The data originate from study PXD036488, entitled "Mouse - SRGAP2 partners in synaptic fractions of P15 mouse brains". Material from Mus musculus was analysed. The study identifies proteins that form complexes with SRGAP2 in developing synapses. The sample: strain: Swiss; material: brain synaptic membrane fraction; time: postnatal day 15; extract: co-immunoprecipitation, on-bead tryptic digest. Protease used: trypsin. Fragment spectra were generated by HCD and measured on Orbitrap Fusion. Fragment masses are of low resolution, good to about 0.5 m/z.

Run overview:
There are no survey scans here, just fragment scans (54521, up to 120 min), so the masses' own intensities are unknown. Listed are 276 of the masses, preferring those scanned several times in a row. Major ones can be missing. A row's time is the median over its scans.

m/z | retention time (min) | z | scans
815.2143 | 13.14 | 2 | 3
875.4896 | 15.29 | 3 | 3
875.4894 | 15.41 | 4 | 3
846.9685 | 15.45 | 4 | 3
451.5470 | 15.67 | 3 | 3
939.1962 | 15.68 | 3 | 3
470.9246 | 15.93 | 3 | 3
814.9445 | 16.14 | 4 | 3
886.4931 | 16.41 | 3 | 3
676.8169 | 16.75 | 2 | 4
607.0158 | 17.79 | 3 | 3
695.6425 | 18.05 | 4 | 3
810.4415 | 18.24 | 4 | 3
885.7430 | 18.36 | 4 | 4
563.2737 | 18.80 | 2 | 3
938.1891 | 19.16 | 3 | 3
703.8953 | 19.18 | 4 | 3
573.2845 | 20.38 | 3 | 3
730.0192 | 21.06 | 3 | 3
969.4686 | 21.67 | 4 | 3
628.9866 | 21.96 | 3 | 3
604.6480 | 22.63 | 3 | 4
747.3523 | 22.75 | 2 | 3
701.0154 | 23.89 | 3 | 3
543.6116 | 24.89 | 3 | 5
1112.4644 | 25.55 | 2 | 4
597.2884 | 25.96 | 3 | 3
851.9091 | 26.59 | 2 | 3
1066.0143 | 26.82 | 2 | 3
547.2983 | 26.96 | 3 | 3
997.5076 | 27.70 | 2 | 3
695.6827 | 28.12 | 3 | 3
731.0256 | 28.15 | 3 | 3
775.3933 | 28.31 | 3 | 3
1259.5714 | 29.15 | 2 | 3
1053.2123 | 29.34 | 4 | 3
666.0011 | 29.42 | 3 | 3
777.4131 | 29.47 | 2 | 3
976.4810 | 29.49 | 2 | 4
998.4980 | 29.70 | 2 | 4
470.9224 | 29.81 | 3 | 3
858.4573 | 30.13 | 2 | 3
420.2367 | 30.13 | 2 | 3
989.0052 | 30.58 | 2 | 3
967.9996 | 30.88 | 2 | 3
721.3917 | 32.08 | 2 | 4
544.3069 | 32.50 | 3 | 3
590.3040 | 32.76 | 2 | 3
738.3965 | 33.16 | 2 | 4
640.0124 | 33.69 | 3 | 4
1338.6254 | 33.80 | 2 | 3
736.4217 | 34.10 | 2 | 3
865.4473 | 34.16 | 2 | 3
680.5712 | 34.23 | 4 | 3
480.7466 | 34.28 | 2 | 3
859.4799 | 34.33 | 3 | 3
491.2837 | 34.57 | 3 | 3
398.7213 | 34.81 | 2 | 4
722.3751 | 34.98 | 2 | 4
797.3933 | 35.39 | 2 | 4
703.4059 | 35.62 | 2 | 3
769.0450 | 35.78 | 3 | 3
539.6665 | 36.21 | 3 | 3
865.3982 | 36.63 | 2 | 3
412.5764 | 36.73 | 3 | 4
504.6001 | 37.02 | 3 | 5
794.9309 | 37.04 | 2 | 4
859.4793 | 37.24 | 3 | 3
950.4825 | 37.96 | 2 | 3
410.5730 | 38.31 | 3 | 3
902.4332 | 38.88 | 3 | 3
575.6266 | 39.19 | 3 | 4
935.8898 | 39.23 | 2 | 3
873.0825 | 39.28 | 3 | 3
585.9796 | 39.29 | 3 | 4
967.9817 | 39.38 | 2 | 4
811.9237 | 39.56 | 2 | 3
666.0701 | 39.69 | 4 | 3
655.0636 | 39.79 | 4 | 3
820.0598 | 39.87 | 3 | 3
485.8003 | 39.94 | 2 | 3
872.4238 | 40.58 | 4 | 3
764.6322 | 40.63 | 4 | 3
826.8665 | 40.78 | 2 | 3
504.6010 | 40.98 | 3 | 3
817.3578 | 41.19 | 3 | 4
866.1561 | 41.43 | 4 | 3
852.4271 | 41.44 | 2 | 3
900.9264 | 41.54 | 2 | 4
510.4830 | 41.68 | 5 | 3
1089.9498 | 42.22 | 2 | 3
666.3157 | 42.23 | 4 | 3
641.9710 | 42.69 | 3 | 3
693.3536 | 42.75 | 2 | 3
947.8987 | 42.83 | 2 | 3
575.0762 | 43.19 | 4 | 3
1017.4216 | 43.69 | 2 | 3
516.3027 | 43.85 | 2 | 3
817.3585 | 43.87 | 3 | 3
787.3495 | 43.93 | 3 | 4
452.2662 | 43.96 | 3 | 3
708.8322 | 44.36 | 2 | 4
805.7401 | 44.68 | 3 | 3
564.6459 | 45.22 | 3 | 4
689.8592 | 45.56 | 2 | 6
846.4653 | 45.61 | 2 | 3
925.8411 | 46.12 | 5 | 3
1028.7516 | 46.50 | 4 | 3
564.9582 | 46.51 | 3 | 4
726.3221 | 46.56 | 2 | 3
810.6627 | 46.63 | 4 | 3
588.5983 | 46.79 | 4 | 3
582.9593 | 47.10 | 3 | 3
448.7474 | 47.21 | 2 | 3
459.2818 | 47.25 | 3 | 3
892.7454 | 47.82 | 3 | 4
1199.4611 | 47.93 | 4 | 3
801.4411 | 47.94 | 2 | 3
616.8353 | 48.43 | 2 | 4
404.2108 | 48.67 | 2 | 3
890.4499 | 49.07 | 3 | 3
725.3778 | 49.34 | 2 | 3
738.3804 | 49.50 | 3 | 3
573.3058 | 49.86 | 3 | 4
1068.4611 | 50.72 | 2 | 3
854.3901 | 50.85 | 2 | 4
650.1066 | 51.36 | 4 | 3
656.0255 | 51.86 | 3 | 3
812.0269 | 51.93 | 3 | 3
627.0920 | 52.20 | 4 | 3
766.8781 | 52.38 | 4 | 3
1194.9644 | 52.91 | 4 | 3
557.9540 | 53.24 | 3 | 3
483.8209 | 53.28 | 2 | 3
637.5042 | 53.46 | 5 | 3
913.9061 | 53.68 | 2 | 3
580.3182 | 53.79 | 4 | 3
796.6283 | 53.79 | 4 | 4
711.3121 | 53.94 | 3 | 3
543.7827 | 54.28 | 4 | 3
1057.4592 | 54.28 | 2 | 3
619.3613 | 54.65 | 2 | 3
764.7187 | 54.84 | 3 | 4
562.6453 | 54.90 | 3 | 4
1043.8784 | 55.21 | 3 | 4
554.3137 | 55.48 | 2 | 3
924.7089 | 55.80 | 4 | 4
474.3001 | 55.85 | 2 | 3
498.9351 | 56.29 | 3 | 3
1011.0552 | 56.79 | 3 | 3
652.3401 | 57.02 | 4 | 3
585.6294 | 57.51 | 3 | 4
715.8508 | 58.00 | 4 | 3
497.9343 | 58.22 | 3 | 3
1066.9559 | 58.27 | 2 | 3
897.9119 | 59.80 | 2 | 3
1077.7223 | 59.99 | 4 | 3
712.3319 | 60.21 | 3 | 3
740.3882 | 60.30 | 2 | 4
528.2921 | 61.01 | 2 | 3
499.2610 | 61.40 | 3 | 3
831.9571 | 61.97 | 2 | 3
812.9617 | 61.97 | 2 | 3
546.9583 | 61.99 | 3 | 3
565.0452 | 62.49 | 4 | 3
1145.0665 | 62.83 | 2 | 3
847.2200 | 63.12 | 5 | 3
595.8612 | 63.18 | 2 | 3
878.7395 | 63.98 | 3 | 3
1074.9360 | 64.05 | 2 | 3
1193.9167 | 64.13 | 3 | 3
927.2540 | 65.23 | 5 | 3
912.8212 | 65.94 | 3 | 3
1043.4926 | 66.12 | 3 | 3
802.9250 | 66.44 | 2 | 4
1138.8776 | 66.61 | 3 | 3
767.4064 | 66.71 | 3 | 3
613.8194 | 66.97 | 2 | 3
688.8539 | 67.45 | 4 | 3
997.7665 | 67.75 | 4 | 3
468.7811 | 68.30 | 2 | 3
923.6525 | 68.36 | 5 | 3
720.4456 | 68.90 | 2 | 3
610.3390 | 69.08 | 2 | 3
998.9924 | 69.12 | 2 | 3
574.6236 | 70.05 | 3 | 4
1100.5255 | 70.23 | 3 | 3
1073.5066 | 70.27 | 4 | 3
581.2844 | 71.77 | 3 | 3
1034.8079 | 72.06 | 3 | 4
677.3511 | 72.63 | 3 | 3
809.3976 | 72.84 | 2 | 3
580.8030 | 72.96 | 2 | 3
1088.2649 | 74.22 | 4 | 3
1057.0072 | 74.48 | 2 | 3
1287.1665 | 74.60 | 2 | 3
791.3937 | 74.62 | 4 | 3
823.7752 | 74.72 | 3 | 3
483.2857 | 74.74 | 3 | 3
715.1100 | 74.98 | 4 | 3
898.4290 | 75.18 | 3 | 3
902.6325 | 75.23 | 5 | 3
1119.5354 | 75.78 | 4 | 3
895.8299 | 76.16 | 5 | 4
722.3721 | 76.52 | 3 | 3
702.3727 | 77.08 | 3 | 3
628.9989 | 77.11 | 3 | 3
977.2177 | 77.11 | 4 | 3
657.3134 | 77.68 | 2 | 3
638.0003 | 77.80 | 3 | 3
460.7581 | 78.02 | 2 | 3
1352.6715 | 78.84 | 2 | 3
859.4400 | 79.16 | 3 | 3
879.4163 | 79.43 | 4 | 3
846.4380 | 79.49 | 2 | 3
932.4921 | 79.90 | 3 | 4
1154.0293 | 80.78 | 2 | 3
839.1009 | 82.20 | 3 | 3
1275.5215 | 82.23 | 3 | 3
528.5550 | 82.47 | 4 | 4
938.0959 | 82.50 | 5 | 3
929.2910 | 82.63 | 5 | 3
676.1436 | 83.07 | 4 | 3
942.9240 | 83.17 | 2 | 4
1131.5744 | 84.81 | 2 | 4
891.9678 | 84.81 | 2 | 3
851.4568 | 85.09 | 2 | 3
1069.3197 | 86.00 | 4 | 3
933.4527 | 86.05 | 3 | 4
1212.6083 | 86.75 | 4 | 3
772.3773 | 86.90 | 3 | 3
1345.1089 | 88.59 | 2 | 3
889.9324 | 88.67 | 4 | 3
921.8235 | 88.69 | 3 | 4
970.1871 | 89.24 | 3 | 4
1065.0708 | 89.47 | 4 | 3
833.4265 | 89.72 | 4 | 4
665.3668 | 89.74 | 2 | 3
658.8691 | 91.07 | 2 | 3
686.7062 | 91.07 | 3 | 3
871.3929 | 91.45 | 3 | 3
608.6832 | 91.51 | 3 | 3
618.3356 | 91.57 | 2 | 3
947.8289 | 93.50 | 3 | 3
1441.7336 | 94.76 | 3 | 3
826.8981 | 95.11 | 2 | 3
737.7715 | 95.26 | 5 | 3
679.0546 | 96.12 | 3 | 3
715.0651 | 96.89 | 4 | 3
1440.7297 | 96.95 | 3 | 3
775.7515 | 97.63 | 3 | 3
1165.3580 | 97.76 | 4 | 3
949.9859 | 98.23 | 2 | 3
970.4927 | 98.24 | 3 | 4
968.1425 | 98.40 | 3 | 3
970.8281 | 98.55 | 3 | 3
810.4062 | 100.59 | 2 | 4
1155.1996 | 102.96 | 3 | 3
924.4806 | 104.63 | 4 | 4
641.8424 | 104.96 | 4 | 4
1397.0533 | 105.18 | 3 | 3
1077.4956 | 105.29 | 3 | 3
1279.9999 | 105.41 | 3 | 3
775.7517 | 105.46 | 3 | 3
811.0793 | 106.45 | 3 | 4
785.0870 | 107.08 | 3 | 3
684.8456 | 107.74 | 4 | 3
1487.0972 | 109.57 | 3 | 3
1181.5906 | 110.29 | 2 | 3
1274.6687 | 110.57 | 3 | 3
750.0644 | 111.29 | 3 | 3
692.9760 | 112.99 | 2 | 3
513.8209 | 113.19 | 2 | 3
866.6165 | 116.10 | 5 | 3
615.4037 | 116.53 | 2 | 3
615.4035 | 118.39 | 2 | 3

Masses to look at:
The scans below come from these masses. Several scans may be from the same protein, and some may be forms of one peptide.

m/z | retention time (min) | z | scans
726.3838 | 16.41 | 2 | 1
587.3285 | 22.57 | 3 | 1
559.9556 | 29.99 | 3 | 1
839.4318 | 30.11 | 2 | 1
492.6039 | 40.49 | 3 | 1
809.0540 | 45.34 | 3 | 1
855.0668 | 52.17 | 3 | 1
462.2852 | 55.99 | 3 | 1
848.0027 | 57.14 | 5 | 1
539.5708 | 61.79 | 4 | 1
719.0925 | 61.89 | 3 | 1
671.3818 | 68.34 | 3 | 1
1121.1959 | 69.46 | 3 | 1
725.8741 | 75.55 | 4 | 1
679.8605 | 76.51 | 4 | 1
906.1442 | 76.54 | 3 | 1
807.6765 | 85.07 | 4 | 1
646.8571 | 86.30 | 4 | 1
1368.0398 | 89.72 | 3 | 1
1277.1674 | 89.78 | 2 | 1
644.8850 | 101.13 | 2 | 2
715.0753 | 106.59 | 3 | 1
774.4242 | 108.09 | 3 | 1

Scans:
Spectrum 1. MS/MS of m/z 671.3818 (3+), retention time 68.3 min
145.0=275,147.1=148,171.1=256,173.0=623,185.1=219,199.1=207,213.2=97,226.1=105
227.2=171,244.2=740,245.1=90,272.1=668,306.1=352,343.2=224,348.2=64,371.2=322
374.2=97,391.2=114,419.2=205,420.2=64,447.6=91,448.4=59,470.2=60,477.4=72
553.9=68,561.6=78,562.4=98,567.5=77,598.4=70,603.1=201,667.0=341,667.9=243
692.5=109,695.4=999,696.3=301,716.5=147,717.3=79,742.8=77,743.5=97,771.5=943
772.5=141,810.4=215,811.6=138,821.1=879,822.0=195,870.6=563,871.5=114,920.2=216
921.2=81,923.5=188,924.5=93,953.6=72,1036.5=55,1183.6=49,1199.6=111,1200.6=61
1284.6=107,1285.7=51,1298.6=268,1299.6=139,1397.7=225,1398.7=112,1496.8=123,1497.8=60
Best hit: TAVVVGTVTDDVRILEVPK at M+1
Confidence: very likely, 90%
Lower-ranked matches: none found
Source protein: Large ribosomal subunit protein eL18 (Rpl18, P35980)
Annotation: 145.0 [a2]; 147.1 [y1]; 173.0 [b2]; 226.1 [y2-H2O]; 244.2 [y2]; 272.1 [b3]; 343.2 [y3]; 371.2 [b4]; 470.2 [b5]; 477.4 [y8 2+]; 692.5 [y12 2+]; 742.8 [y13 2+]; 771.5 [y14 2+]; 810.4 [b9-H2O]; 811.6 [b9-H2O 13C]; 821.1 [y15 2+]; 870.6 [y16 2+]; 920.2 [y17 2+]; 953.6 [y8]; 1183.6 [y10]; 1284.6 [y11]; 1285.7 [y11 13C]

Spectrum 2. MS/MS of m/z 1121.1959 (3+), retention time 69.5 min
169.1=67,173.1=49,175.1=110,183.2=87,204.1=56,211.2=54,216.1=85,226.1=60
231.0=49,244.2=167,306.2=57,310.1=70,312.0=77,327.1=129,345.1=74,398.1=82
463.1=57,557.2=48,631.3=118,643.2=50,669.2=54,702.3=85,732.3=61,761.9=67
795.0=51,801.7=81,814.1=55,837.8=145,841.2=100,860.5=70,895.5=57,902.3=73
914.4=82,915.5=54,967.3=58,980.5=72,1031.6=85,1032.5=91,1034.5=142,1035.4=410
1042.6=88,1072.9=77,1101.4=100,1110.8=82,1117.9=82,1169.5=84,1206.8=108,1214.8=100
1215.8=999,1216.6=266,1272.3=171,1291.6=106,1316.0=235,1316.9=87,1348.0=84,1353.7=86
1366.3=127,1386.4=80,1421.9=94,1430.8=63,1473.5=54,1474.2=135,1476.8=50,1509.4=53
Best hit: NETASQTSLPDVNNEGDQAVMEETVASLQKR
Confidence: near certain, 99%
Lower-ranked matches: none found
Source protein: Golgb1 protein (Golgb1, B2RWW2)
Annotation: 175.1 [y1]; 216.1 [a2 or y3 2+]; 226.1 [b2-H2O]; 244.2 [b2]; 327.1 [b3-H2O]; 345.1 [b3]; 398.1 [b4-H2O]; 631.3 [b6]; 702.3 [y6]; 732.3 [b7]; 801.7 [y7]; 914.4 [b9-H2O]; 1031.6 [y9]; 1101.4 [b21 2+]; 1206.8 [y22-H2O 2+]; 1215.8 [y22 2+]; 1272.3 [y23 2+ or b24-H2O 2+]; 1291.6 [y11]; 1316.0 [y24 2+]; 1366.3 [y25 2+ or b26 2+]; 1474.2 [y27 2+]; 1509.4 [y28 2+]

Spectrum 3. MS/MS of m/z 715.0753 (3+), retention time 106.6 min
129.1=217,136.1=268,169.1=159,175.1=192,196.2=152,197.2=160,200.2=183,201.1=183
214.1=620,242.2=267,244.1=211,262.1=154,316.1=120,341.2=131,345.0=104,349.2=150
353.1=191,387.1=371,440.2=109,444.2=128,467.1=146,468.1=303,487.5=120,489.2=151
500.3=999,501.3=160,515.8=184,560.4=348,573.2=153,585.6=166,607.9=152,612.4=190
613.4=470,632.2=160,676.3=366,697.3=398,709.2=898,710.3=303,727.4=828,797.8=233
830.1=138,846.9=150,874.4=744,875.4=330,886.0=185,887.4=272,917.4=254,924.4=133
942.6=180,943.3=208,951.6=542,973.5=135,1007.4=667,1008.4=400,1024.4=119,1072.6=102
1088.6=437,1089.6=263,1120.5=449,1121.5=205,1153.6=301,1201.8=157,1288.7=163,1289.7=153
Best hit: QIQDLEKSLDVFNIILVR
Confidence: near certain, 99%
Lower-ranked matches: none found
Source protein: Intermembrane lipid transfer protein VPS13C (Vps13c, Q8BX70)
Annotation: 175.1 [y1]; 214.1 [a2]; 242.2 [b2]; 353.1 [b3-NH3]; 387.1 [y3]; 467.1 [b4-H2O or y12-H2O 3+]; 468.1 [b4-NH3]; 487.5 [y8 2+]; 500.3 [y4]; 501.3 [y4 13C]; 613.4 [y5]; 727.4 [y6]; 830.1 [y14 2+]; 874.4 [y7]; 875.4 [y7 13C]; 887.4 [y15 2+]; 924.4 [b8-H2O]; 942.6 [b8 or y16-H2O 2+]; 951.6 [y16 2+]; 973.5 [y8]; 1088.6 [y9]; 1089.6 [y9 13C]; 1201.8 [y10]; 1288.7 [y11]; 1289.7 [y11 13C]

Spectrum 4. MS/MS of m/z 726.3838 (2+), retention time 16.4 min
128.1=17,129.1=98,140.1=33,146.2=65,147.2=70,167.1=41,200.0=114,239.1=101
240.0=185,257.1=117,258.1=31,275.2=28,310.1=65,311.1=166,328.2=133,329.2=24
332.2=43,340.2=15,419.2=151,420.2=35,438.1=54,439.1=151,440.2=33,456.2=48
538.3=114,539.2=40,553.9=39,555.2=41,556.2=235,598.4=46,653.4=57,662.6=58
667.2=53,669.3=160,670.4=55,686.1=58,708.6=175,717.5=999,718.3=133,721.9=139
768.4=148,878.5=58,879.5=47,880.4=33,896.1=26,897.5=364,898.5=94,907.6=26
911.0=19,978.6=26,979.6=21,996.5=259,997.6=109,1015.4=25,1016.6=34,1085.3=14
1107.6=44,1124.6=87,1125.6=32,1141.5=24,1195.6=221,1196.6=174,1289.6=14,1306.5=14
Best hit: QQAQVEVIHSGQK
Confidence: near certain, 99%
Lower-ranked matches: none found
Source protein: Intermembrane lipid transfer protein VPS13C (Vps13c, Q8BX70)
Annotation: 129.1 [y1-H2O]; 147.2 [y1]; 239.1 [b2-H2O]; 240.0 [b2-NH3]; 257.1 [b2 or y2-H2O]; 275.2 [y2]; 310.1 [b3-H2O]; 311.1 [b3-NH3]; 328.2 [b3]; 332.2 [y3]; 419.2 [y4]; 420.2 [y4 13C]; 438.1 [b4-H2O]; 439.1 [b4-NH3]; 440.2 [b4-NH3 13C]; 456.2 [b4]; 538.3 [y5-H2O or b5-NH3]; 555.2 [b5]; 556.2 [y5]; 598.4 [y11 2+]; 662.6 [y12 2+]; 667.2 [b6-NH3]; 669.3 [y6]; 670.4 [y6 13C]; 717.5 [parent-H2O 2+]; 768.4 [y7]; 878.5 [b8-H2O]; 897.5 [y8]; 898.5 [y8 13C]; 978.6 [y9-H2O]; 996.5 [y9]; 997.6 [y9 13C]; 1015.4 [b9-H2O]; 1016.6 [b9-NH3]; 1107.6 [y10-NH3]; 1124.6 [y10]; 1125.6 [y10 13C]; 1195.6 [y11]; 1196.6 [y11 13C]

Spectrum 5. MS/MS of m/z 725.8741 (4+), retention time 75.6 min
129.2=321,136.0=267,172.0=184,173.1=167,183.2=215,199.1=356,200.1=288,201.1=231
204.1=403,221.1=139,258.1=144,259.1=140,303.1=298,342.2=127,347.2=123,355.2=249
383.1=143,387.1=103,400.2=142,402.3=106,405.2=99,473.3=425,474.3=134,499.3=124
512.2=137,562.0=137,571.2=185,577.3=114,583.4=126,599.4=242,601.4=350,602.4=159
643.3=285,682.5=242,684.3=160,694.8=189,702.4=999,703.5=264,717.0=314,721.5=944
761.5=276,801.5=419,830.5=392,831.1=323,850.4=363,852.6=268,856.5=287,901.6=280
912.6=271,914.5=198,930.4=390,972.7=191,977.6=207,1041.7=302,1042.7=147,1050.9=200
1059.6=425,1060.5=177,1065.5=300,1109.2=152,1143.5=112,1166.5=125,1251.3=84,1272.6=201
Best hit: QASLEATEKSDEPKDVIEEVTQAVVGK
Confidence: near certain, 99%
Lower-ranked matches: none found
Source protein: Golgb1 protein (Golgb1, B2RWW2)
Annotation: 129.2 [y1-H2O]; 172.0 [a2]; 183.2 [b2-NH3]; 204.1 [y2]; 303.1 [y3]; 400.2 [b4]; 402.3 [y4]; 473.3 [y5]; 474.3 [y5 13C]; 512.2 [b5-NH3]; 601.4 [y6]; 602.4 [y6 13C]; 684.3 [b7-NH3]; 702.4 [y7]; 703.5 [y7 13C]; 721.5 [parent-H2O 4+]; 801.5 [y8]; 830.5 [b8]; 930.4 [y9]; 1041.7 [b19-H2O 2+]; 1059.6 [y10]; 1060.5 [y10 13C]; 1143.5 [b11-NH3]; 1251.3 [y23 2+]; 1272.6 [b12-NH3]

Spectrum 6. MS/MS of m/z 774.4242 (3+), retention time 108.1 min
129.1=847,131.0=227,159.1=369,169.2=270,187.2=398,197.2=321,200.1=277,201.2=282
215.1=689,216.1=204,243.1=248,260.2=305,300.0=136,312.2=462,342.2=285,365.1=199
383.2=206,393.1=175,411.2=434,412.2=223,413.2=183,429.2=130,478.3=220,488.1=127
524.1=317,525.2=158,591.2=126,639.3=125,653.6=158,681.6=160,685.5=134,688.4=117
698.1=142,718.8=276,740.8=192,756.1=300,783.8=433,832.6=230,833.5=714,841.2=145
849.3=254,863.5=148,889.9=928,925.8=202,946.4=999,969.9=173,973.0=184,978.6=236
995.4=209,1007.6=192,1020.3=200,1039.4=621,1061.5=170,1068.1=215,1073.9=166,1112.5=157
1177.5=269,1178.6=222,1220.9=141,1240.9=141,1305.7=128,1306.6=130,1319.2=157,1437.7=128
Best hit: ELSVLLVEMKEAQEEIAFLK at M+2
Confidence: likely, 65%
Lower-ranked matches: ELSVLLVEMKEAQ(+0.98)EEIAFLK at M+1 (long shot, 30%)
Source protein: Golgb1 protein (Golgb1, B2RWW2)
Annotation for the first candidate: 129.1 [y1-H2O]; 215.1 [a2]; 243.1 [b2]; 260.2 [y2]; 312.2 [b3-H2O]; 411.2 [b4-H2O]; 429.2 [b4]; 478.3 [y4]; 591.2 [y5]; 653.6 [y11 2+]; 718.8 [y12 2+]; 783.8 [y13 2+]; 849.3 [y7]; 889.9 [y15 2+]; 946.4 [y16 2+]; 995.4 [y17 2+]; 1039.4 [y18 2+]; 1177.5 [y10]; 1178.6 [y10 13C]; 1305.7 [y11]; 1306.6 [y11 13C]

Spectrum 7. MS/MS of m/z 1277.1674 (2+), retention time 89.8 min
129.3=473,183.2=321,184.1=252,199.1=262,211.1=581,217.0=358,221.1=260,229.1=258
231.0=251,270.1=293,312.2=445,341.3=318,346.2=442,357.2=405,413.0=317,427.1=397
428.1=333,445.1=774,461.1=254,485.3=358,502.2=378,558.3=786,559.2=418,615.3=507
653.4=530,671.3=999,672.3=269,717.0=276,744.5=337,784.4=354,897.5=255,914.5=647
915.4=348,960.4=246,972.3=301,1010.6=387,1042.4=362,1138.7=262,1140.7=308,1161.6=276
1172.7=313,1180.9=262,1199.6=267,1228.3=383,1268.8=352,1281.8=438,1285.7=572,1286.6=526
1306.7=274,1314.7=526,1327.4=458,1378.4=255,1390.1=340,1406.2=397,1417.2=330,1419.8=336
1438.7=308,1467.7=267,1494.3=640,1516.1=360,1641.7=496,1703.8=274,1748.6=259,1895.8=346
Best hit: SEEVLLLQDQINEQGLEIQNLK
Confidence: very likely, 90%
Lower-ranked matches: none found
Source protein: Golgb1 protein (Golgb1, B2RWW2)
Annotation: 199.1 [b2-H2O]; 217.0 [b2]; 346.2 [b3]; 427.1 [b4-H2O]; 445.1 [b4]; 502.2 [y4]; 558.3 [b5]; 615.3 [y5]; 671.3 [b6]; 672.3 [b6 13C]; 744.5 [y6]; 784.4 [b7]; 897.5 [y8-NH3]; 914.5 [y8]; 915.4 [y8 13C]; 1042.4 [y9]; 1138.7 [b10-NH3]; 1285.7 [y11]; 1286.6 [y11 13C]; 1641.7 [y14]

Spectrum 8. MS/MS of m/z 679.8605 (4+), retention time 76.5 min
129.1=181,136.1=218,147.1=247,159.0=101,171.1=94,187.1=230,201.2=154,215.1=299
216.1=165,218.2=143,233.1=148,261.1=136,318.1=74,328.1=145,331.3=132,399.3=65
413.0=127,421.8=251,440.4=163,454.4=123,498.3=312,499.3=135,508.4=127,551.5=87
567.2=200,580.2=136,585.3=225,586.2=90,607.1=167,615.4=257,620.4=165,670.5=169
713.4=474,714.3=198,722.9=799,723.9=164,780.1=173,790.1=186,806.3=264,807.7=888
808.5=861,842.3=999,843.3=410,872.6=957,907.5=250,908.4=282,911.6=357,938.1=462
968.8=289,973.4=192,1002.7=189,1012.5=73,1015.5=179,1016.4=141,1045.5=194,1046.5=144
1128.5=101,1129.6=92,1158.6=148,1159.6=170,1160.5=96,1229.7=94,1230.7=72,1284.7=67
Best hit: LRDISQEMEGLSQALSQKELEIAK
Confidence: near certain, 99%
Lower-ranked matches: none found
Source protein: Golgb1 protein (Golgb1, B2RWW2)
Annotation: 136.1 [b2 2+]; 147.1 [y1]; 218.2 [y2]; 331.3 [y3]; 421.8 [b7 2+]; 498.3 [b4]; 499.3 [b4 13C]; 580.2 [b10 2+ or y10 2+]; 585.3 [b5]; 586.2 [b5 13C]; 615.4 [y11 2+]; 670.5 [y12-H2O 2+]; 713.4 [b6]; 714.3 [b6 13C]; 722.9 [y13 2+]; 780.1 [b14 2+]; 807.7 [y15 2+]; 842.3 [b7]; 843.3 [b7 13C]; 872.6 [y16 2+]; 938.1 [y17 2+]; 973.4 [b8]; 1002.7 [y18 2+]; 1045.5 [y9]; 1046.5 [y9 13C]; 1158.6 [y10]; 1159.6 [b10]; 1160.5 [b10 13C]; 1229.7 [y11]; 1230.7 [y11 13C]

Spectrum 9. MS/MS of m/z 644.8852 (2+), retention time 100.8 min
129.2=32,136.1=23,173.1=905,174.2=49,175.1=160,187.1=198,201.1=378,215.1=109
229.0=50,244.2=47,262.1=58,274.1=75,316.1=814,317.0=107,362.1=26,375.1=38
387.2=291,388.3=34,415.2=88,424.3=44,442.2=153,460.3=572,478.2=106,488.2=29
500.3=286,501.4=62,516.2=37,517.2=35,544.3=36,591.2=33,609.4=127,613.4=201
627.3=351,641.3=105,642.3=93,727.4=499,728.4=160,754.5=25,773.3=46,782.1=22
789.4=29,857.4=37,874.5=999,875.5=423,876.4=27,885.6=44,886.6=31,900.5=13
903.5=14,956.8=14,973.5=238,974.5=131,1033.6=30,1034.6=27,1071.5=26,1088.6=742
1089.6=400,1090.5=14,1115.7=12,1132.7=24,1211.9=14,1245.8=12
Against scan 3, the neutral mass is about 854.45 Da lighter. The peaks in common include scan 3's y1, y3, y4, y5, y6, y7, y8 and y9.
Best hit: SLDVFNIILVR
Confidence: near certain, 99%
Lower-ranked matches: none found
Source protein: Intermembrane lipid transfer protein VPS13C (Vps13c, Q8BX70)
Annotation: 173.1 [a2]; 175.1 [y1]; 201.1 [b2]; 274.1 [y2]; 316.1 [b3]; 387.2 [y3]; 388.3 [y3 13C]; 415.2 [b4]; 500.3 [y4]; 501.4 [y4 13C]; 544.3 [b5-H2O]; 613.4 [y5]; 727.4 [y6]; 728.4 [y6 13C]; 789.4 [b7]; 857.4 [y7-NH3]; 874.5 [y7]; 875.5 [y7 13C]; 973.5 [y8]; 974.5 [y8 13C]; 1071.5 [y9-NH3]; 1088.6 [y9]; 1089.6 [y9 13C]

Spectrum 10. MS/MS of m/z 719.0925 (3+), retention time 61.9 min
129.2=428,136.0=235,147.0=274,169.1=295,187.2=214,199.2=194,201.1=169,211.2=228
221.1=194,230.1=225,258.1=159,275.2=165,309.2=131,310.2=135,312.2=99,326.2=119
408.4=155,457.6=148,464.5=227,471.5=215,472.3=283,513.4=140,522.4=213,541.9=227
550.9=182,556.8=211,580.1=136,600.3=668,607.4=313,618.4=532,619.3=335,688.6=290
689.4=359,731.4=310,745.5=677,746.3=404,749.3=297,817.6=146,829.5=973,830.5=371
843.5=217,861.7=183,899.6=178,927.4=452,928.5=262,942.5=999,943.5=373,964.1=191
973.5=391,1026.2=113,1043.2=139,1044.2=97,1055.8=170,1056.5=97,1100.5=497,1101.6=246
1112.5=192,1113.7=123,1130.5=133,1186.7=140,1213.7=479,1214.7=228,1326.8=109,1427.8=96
Best hit: GFLRGVVGGVTGIITKPVEGAK
Confidence: very likely, 90%
Lower-ranked matches: none found
Source protein: Intermembrane lipid transfer protein VPS13C (Vps13c, Q8BX70)
Annotation: 147.0 [y1]; 201.1 [y2-NH3]; 258.1 [y3-NH3]; 275.2 [y3]; 457.6 [y14 3+]; 522.4 [b11 2+]; 541.9 [b12-H2O 2+]; 550.9 [b12 2+]; 556.8 [y11 2+]; 600.3 [y6]; 607.4 [y12 2+ or b13 2+]; 829.5 [y8]; 830.5 [y8 13C]; 843.5 [b9]; 942.5 [y9 or b10]; 1055.8 [y10]; 1100.5 [b12]; 1101.6 [b12 13C]; 1112.5 [y11]; 1113.7 [y11 13C]; 1213.7 [y12 or b13]; 1326.8 [b14]; 1427.8 [b15]

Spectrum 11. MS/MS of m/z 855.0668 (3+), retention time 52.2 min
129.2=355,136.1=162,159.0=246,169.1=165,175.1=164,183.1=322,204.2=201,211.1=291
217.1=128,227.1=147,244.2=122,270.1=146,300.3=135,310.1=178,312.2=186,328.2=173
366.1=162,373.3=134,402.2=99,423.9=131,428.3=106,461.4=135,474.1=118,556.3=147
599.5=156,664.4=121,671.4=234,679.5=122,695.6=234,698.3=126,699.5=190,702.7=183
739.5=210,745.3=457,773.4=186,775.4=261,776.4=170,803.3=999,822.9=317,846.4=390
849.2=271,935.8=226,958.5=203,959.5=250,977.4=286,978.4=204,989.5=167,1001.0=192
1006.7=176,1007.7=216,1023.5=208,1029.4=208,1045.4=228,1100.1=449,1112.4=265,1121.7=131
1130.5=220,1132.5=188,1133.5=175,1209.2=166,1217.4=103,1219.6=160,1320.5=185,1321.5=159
Best hit: RDEESSVPETIDDLMTPEEKDK
Confidence: very likely, 90%
Lower-ranked matches: none found
Source protein: Intermembrane lipid transfer protein VPS13C (Vps13c, Q8BX70)
Annotation: 129.2 [a1 or y1-H2O]; 402.2 [b7 2+]; 423.9 [y7 2+]; 745.3 [y6]; 775.4 [a7]; 803.3 [b7]; 846.4 [y7]; 849.2 [parent-H2O 3+]; 958.5 [b17 2+]; 977.4 [y8]; 978.4 [y8 13C]; 1029.4 [b9]; 1112.4 [b10-H2O]; 1130.5 [b10]; 1209.2 [b21 2+]; 1320.5 [y11]; 1321.5 [y11 13C]

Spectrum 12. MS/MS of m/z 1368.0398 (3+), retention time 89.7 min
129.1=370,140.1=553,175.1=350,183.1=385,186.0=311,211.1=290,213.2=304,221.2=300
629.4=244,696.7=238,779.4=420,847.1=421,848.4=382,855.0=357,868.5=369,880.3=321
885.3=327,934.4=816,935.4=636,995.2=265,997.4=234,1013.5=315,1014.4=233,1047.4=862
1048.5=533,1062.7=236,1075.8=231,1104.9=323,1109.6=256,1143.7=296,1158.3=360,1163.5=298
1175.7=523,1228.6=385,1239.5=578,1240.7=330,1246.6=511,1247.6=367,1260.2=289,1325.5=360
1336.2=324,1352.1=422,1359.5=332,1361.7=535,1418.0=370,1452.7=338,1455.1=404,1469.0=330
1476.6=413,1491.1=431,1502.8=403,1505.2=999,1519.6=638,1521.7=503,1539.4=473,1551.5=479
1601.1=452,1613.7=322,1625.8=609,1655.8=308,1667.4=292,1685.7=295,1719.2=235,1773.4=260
Best hit: QQLQEKEELISTLQTQLSQTQAEQAAQLSSMQQVVR at M+2
Confidence: likely, 80%
Lower-ranked matches: QQ(+0.98)LQEKEELISTLQTQLSQTQAEQAAQLSSMQQVVR at M+1 (long shot, 5%); something else (long shot, 15%)
Source protein: Golgb1 protein (Golgb1, B2RWW2)
Annotation for the first candidate: 175.1 [y1]; 629.4 [y5]; 847.1 [y7]; 885.3 [b15 2+]; 934.4 [y8]; 995.2 [b8-H2O]; 1013.5 [b8]; 1014.4 [b8 13C]; 1047.4 [y9]; 1048.5 [y9 13C]; 1109.6 [b9-NH3]; 1175.7 [y10]; 1239.5 [b10]; 1240.7 [b10 13C]; 1246.6 [y11]; 1247.6 [y11 13C]

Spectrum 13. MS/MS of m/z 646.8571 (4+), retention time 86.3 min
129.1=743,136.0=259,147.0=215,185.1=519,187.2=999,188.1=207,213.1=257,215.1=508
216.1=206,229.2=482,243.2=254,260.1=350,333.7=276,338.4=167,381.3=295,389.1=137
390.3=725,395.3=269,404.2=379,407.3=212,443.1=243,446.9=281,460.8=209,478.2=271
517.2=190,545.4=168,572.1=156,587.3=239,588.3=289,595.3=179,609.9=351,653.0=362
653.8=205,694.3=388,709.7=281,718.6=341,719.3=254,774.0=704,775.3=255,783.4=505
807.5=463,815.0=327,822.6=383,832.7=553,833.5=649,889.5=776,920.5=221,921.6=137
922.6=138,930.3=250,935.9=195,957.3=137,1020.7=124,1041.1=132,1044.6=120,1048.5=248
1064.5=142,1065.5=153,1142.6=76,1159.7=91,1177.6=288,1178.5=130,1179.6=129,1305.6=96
Best hit: HKELSVLLVEMKEAQEEIAFLK
Confidence: near certain, 99%
Lower-ranked matches: none found
Source protein: Golgb1 protein (Golgb1, B2RWW2)
Annotation: 129.1 [y1-H2O]; 147.0 [y1]; 243.2 [y2-NH3]; 260.1 [y2]; 395.3 [b3]; 404.2 [b7 2+]; 407.3 [y3]; 460.8 [b8 2+]; 478.2 [y4]; 595.3 [b5]; 694.3 [b6]; 718.6 [y12 2+]; 774.0 [y20 3+]; 783.4 [y13 2+]; 807.5 [b7]; 832.7 [y14 2+]; 889.5 [y15 2+]; 920.5 [b8]; 921.6 [b8 13C]; 1048.5 [y9]; 1159.7 [y10-H2O]; 1177.6 [y10]; 1178.5 [y10 13C]; 1305.6 [y11]

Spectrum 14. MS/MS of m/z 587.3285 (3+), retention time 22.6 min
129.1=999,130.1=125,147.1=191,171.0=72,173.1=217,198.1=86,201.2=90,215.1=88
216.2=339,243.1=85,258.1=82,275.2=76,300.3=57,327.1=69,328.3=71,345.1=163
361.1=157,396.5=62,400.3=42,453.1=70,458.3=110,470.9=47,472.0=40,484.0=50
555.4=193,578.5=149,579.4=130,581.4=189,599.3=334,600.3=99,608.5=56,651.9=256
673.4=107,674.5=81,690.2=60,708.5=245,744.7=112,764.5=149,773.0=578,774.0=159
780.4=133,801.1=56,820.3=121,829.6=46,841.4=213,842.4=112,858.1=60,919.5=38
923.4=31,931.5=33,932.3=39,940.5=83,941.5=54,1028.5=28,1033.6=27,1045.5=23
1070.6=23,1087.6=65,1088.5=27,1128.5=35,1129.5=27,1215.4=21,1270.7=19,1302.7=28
Best hit: SKEISQFVNKPNLQK
Confidence: near certain, 99%
Lower-ranked matches: none found
Source protein: Golgb1 protein (Golgb1, B2RWW2)
Annotation: 129.1 [y1-H2O]; 147.1 [y1]; 173.1 [b3 2+]; 198.1 [b2-H2O]; 216.2 [b2]; 258.1 [y2-NH3]; 275.2 [y2]; 300.3 [y5 2+]; 327.1 [b3-H2O]; 345.1 [b3]; 458.3 [b4]; 470.9 [y8 2+]; 599.3 [y5]; 600.3 [y5 13C]; 608.5 [y10 2+]; 651.9 [y11 2+]; 673.4 [b6]; 708.5 [y12 2+]; 773.0 [y13 2+]; 820.3 [b7]; 841.4 [y7]; 842.4 [y7 13C]; 919.5 [b8]; 940.5 [y8]; 941.5 [y8 13C]; 1033.6 [b9]; 1070.6 [y9-NH3]; 1087.6 [y9]; 1088.5 [y9 13C]; 1302.7 [y11]

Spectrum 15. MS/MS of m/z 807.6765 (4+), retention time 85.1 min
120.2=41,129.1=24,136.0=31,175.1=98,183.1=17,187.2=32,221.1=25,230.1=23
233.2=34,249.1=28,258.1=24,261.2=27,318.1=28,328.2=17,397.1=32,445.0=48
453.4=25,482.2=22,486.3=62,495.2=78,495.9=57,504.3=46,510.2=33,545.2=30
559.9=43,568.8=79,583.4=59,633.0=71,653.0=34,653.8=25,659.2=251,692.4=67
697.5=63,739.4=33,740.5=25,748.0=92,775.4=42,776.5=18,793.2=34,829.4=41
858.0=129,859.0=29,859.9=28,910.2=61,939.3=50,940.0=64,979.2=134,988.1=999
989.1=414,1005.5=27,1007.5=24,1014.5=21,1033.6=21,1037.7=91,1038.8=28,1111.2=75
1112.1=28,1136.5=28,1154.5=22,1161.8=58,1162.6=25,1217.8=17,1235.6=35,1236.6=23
Best hit: QESSLFTLTFVPYGYTEVASVPVARPGRR
Confidence: near certain, 99%
Lower-ranked matches: none found
Source protein: Intermembrane lipid transfer protein VPS13C (Vps13c, Q8BX70)
Annotation: 120.2 [immonium F]; 136.0 [immonium Y]; 175.1 [y1]; 230.1 [a2]; 258.1 [b2]; 545.2 [b5]; 659.2 [y18 3+]; 748.0 [y14 2+]; 775.4 [b7-H2O]; 776.5 [b7-H2O 13C]; 793.2 [b7]; 829.4 [y15 2+]; 858.0 [y16 2+]; 979.2 [y18-H2O 2+]; 988.1 [y18 2+]; 1037.7 [y19 2+]; 1136.5 [b10-H2O]; 1154.5 [b10]; 1161.8 [y21 2+]; 1235.6 [b11-H2O]

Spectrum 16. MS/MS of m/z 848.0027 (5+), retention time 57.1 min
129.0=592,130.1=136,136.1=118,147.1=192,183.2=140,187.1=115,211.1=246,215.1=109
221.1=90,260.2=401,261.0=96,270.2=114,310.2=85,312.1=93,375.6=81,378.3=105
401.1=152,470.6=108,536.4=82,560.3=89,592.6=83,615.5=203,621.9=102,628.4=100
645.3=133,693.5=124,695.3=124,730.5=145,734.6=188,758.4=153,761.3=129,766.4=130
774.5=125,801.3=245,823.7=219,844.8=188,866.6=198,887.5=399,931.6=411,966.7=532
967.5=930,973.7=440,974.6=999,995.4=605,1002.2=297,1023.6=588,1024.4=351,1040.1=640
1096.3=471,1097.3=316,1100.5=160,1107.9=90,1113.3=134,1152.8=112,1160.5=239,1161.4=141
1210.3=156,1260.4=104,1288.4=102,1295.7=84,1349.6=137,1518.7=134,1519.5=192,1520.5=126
Best hit: SQERDALSDSAKLEDSEAILMGDGAKPGVSETFSSHDDIK
Confidence: near certain, 99%
Lower-ranked matches: none found
Source protein: Golgb1 protein (Golgb1, B2RWW2)
Annotation: 129.0 [y1-H2O]; 147.1 [y1]; 260.2 [y2]; 401.1 [y7 2+ or b7 2+]; 693.5 [y20 3+]; 801.3 [y7]; 823.7 [b15 2+ or y15 2+]; 887.5 [b8]; 931.6 [b17 2+]; 1023.6 [b19 2+]; 1096.3 [y21 2+]; 1152.8 [y22 2+]; 1160.5 [b11]; 1260.4 [b24 2+]; 1295.7 [b25 2+]; 1518.7 [y14]

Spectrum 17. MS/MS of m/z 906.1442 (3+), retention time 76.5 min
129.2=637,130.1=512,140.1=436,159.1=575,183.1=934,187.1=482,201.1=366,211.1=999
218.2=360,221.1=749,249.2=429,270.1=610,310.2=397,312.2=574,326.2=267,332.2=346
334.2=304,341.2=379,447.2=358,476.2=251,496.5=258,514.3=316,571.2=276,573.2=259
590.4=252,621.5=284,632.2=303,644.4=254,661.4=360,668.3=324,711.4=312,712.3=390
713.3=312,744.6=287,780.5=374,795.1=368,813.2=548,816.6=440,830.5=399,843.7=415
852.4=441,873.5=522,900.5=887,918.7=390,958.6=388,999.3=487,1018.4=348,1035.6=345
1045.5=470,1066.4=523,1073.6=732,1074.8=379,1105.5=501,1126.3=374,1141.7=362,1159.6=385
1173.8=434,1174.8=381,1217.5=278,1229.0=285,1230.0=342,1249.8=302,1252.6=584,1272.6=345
The same neutral mass as scan 8, in a different charge state and at about the same time. Recurring here: scan 8's b10, y2 and y9.
Best hit: LRDISQEMEGLSQALSQKELEIAK
Confidence: near certain, 99%
Lower-ranked matches: none found
Source protein: Golgb1 protein (Golgb1, B2RWW2)
Annotation: 218.2 [y2]; 270.1 [b2]; 476.2 [y13-H2O 3+]; 573.2 [y5]; 744.6 [b13 2+]; 816.6 [y22 3+]; 830.5 [y7]; 958.6 [y8]; 1045.5 [y9]; 1066.4 [y19 2+]; 1159.6 [b10]; 1272.6 [b11]

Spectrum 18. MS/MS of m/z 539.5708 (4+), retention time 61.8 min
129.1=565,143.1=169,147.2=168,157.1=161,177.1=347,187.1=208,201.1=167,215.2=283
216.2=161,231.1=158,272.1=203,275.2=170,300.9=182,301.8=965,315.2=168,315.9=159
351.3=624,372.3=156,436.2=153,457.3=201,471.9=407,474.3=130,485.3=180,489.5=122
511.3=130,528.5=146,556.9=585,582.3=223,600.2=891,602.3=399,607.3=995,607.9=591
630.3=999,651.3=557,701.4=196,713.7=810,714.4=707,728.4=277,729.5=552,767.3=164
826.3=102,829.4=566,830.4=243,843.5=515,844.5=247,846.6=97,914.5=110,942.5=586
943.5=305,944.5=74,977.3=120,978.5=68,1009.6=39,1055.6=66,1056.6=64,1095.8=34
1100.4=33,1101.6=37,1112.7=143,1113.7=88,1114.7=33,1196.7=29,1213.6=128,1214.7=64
The same neutral mass as scan 10, in a different charge state and at about the same time. Recurring here: that scan's b9, y1, y3, y6, y8, y10, y11 and y11 2+.
Best hit: GFLRGVVGGVTGIITKPVEGAK
Confidence: near certain, 99%
Lower-ranked matches: none found
Source protein: Intermembrane lipid transfer protein VPS13C (Vps13c, Q8BX70)
Annotation: 129.1 [y1-H2O]; 147.2 [y1]; 177.1 [a2]; 187.1 [b2-H2O]; 201.1 [y2-NH3]; 275.2 [y3]; 300.9 [y6 2+]; 457.3 [y14 3+ or b4-NH3]; 471.9 [b10 2+ or y9 2+]; 474.3 [b4]; 528.5 [y10 2+]; 556.9 [y11 2+]; 582.3 [y6-H2O]; 600.2 [y6]; 602.3 [a6]; 607.3 [y12 2+ or b13 2+]; 630.3 [b6]; 651.3 [y20 3+]; 701.4 [a7]; 713.7 [y15 2+]; 728.4 [y7]; 729.5 [b7]; 829.4 [y8]; 830.4 [y8 13C]; 843.5 [b9]; 844.5 [b9 13C]; 914.5 [a10]; 942.5 [y9 or b10]; 1055.6 [y10]; 1112.7 [y11]; 1113.7 [y11 13C]; 1213.6 [y12 or b13]

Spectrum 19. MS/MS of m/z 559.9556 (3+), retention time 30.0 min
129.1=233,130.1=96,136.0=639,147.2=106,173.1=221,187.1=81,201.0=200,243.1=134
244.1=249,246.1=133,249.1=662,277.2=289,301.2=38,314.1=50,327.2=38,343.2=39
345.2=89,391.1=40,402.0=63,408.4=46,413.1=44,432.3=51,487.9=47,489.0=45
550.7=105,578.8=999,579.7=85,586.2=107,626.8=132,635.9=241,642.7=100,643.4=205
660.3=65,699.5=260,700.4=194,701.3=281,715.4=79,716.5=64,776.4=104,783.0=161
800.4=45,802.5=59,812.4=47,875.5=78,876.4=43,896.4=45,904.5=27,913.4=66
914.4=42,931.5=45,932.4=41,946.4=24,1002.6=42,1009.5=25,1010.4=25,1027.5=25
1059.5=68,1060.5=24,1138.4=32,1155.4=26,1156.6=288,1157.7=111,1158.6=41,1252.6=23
Best hit: LYMNPGAESELKTPK
Confidence: near certain, 99%
Lower-ranked matches: none found
Source protein: Intermembrane lipid transfer protein VPS13C (Vps13c, Q8BX70)
Annotation: 129.1 [y1-H2O]; 136.0 [immonium Y]; 147.2 [y1]; 173.1 [y3 2+]; 244.1 [y2]; 249.1 [a2]; 277.2 [b2]; 327.2 [y3-H2O]; 345.2 [y3]; 402.0 [y7 2+]; 578.8 [y11 2+]; 626.8 [y12-H2O 2+]; 635.9 [y12 2+]; 701.3 [y13 2+]; 715.4 [y6]; 783.0 [y14 2+]; 802.5 [y7]; 876.4 [b8]; 931.5 [y8]; 946.4 [b9-NH3]; 1002.6 [y9]; 1059.5 [y10]; 1060.5 [y10 13C]; 1156.6 [y11]; 1157.7 [y11 13C]; 1252.6 [y12-H2O]

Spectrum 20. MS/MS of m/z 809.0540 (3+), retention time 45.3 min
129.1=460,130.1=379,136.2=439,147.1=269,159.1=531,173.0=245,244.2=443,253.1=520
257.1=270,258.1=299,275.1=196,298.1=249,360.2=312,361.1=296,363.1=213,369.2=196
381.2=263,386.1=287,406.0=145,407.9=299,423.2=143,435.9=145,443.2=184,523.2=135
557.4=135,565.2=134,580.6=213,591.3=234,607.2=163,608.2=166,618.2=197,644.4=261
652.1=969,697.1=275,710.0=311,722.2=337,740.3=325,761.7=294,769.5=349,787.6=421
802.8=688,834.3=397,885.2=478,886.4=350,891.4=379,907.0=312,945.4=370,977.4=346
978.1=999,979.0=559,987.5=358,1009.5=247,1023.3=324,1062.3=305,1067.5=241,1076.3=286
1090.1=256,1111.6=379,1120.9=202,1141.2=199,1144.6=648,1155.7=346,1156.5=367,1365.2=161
Best hit: HDQAAESAQAMRQLEDQLQQK
Confidence: near certain, 99%
Lower-ranked matches: none found
Source protein: Golgb1 protein (Golgb1, B2RWW2)
Annotation: 129.1 [y1-H2O]; 147.1 [y1]; 253.1 [b2]; 257.1 [y2-H2O]; 258.1 [y2-NH3]; 275.1 [y2]; 363.1 [b3-H2O]; 381.2 [b3]; 386.1 [y3-NH3]; 406.0 [b8 2+]; 523.2 [b5]; 565.2 [y9 2+]; 644.4 [y5]; 652.1 [b6]; 769.5 [b14 2+]; 834.3 [b15 2+]; 891.4 [b16 2+]; 987.5 [y17 2+]; 1009.5 [b10]; 1023.3 [y18 2+]; 1076.3 [b19 2+]; 1144.6 [y20 2+]

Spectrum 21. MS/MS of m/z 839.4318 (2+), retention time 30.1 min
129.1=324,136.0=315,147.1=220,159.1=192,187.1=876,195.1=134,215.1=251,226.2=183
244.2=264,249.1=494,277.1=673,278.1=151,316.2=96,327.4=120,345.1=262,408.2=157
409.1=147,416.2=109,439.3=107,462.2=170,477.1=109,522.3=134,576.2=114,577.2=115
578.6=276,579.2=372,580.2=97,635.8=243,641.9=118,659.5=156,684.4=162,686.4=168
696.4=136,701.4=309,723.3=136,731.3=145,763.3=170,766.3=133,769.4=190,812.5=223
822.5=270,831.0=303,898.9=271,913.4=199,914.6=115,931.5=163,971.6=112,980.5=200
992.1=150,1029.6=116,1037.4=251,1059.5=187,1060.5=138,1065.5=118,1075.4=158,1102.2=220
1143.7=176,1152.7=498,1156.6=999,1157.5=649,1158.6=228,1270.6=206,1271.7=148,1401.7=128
The same neutral mass as scan 19, in a different charge state and at about the same time. Recurring here: that scan's y2, y3, y8, y10, y11, y11 2+, y12 2+ and y13 2+.
Best hit: LYMNPGAESELKTPK
Confidence: near certain, 99%
Lower-ranked matches: none found
Source protein: Intermembrane lipid transfer protein VPS13C (Vps13c, Q8BX70)
Annotation: 129.1 [y1-H2O]; 136.0 [immonium Y]; 147.1 [y1]; 244.2 [y2]; 249.1 [a2]; 277.1 [b2]; 345.1 [y3]; 408.2 [b3]; 522.3 [b4]; 579.2 [y11 2+]; 635.8 [y12 2+]; 701.4 [y13 2+]; 766.3 [b14 2+]; 931.5 [y8]; 1059.5 [y10]; 1060.5 [y10 13C]; 1075.4 [b10-NH3]; 1156.6 [y11]; 1157.5 [y11 13C]; 1270.6 [y12]; 1271.7 [y12 13C]; 1401.7 [y13]

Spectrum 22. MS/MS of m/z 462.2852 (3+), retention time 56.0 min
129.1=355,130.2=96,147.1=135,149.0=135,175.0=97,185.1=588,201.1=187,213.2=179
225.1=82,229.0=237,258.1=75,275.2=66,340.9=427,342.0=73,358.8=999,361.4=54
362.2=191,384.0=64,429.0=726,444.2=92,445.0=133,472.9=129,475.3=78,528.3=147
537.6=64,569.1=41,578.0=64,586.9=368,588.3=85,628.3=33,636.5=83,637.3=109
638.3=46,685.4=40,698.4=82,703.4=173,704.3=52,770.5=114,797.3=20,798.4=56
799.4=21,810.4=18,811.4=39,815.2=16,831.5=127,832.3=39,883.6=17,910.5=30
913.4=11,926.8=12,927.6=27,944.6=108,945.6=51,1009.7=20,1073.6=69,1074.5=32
Best hit: LVVELKDIISQK
Confidence: near certain, 99%
Lower-ranked matches: none found
Source protein: Golgb1 protein (Golgb1, B2RWW2)
Annotation: 129.1 [y1-H2O]; 147.1 [y1]; 185.1 [a2]; 213.2 [b2]; 258.1 [y2-NH3]; 275.2 [y2]; 358.8 [y9 3+]; 362.2 [y3]; 472.9 [y8 2+]; 475.3 [y4]; 528.3 [y9-H2O 2+]; 578.0 [y10-H2O 2+]; 586.9 [y10 2+]; 588.3 [y5]; 636.5 [y11 2+]; 685.4 [y6-H2O]; 703.4 [y6]; 704.3 [y6 13C]; 831.5 [y7]; 832.3 [y7 13C]; 910.5 [b8]; 927.6 [y8-NH3]; 944.6 [y8]; 945.6 [y8 13C]; 1073.6 [y9]; 1074.5 [y9 13C]

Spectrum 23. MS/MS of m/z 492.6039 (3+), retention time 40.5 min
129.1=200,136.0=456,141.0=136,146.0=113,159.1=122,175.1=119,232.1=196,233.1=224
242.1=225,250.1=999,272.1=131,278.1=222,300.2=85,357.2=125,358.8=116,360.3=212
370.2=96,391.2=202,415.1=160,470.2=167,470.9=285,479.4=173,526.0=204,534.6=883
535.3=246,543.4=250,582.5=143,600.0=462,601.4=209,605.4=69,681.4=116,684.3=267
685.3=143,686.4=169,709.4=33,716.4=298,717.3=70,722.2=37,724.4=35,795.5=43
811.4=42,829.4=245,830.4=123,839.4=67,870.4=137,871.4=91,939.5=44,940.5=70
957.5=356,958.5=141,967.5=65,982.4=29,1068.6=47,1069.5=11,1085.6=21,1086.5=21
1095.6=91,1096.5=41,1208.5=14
Best hit: NYLQQLDQLKGR
Confidence: near certain, 99%
Lower-ranked matches: none found
Source protein: Golgb1 protein (Golgb1, B2RWW2)
Annotation: 136.0 [immonium Y]; 175.1 [y1]; 232.1 [y2]; 250.1 [a2]; 278.1 [b2]; 358.8 [y6 2+]; 360.3 [y3]; 391.2 [b3]; 415.1 [y7 2+]; 470.2 [y8-H2O 2+]; 479.4 [y8 2+]; 534.6 [y9-H2O 2+]; 543.4 [y9 2+]; 600.0 [y10 2+]; 601.4 [y5]; 681.4 [y11 2+]; 716.4 [y6]; 717.3 [y6 13C]; 811.4 [y7-H2O]; 829.4 [y7]; 830.4 [y7 13C]; 939.5 [y8-H2O]; 940.5 [y8-NH3]; 957.5 [y8]; 958.5 [y8 13C]; 1068.6 [y9-NH3]; 1069.5 [y9-NH3 13C]; 1085.6 [y9]

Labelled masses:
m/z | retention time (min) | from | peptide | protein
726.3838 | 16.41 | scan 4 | QQAQVEVIHSGQK | Vps13c
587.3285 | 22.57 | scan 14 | SKEISQFVNKPNLQK | Golgb1
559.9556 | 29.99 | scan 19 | LYMNPGAESELKTPK | Vps13c
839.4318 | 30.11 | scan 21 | LYMNPGAESELKTPK | Vps13c
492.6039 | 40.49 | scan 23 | NYLQQLDQLKGR | Golgb1
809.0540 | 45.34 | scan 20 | HDQAAESAQAMRQLEDQLQQK | Golgb1
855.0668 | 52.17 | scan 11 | RDEESSVPETIDDLMTPEEKDK | Vps13c
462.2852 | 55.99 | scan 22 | LVVELKDIISQK | Golgb1
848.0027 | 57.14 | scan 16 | SQERDALSDSAKLEDSEAILMGDGAKPGVSETFSSHDDIK | Golgb1
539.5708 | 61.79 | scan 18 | GFLRGVVGGVTGIITKPVEGAK | Vps13c
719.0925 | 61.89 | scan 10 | GFLRGVVGGVTGIITKPVEGAK | Vps13c
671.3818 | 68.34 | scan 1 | TAVVVGTVTDDVRILEVPK at M+1 | Rpl18
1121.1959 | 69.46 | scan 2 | NETASQTSLPDVNNEGDQAVMEETVASLQKR | Golgb1
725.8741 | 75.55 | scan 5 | QASLEATEKSDEPKDVIEEVTQAVVGK | Golgb1
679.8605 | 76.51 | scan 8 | LRDISQEMEGLSQALSQKELEIAK | Golgb1
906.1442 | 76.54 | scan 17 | LRDISQEMEGLSQALSQKELEIAK | Golgb1
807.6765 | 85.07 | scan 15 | QESSLFTLTFVPYGYTEVASVPVARPGRR | Vps13c
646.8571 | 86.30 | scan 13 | HKELSVLLVEMKEAQEEIAFLK | Golgb1
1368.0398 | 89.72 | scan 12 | QQLQEKEELISTLQTQLSQTQAEQAAQLSSMQQVVR at M+2 (uncertain) | Golgb1
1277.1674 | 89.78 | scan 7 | SEEVLLLQDQINEQGLEIQNLK | Golgb1
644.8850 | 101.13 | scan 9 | SLDVFNIILVR | Vps13c
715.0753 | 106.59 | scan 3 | QIQDLEKSLDVFNIILVR | Vps13c
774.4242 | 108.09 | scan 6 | ELSVLLVEMKEAQEEIAFLK at M+2 (uncertain) | Golgb1

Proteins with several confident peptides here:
- Scans 2, 5, 6, 7, 8, 12, 13, 14, 16, 17, 20, 22 and 23: 12 peptides of Golgb1 protein (Golgb1, B2RWW2). These scans cover residues 63-74, 193-228, 418-484, 566-587, 855-878, 1325-1346 and 1758-1836 of its 3238 residues.
- Scans 3, 4, 9, 10, 11, 15, 18, 19 and 21: 7 peptides of Intermembrane lipid transfer protein VPS13C (Vps13c, Q8BX70). These scans cover residues 305-319, 428-458, 485-506, 2478-2506 and 3518-3539 of its 3748 residues.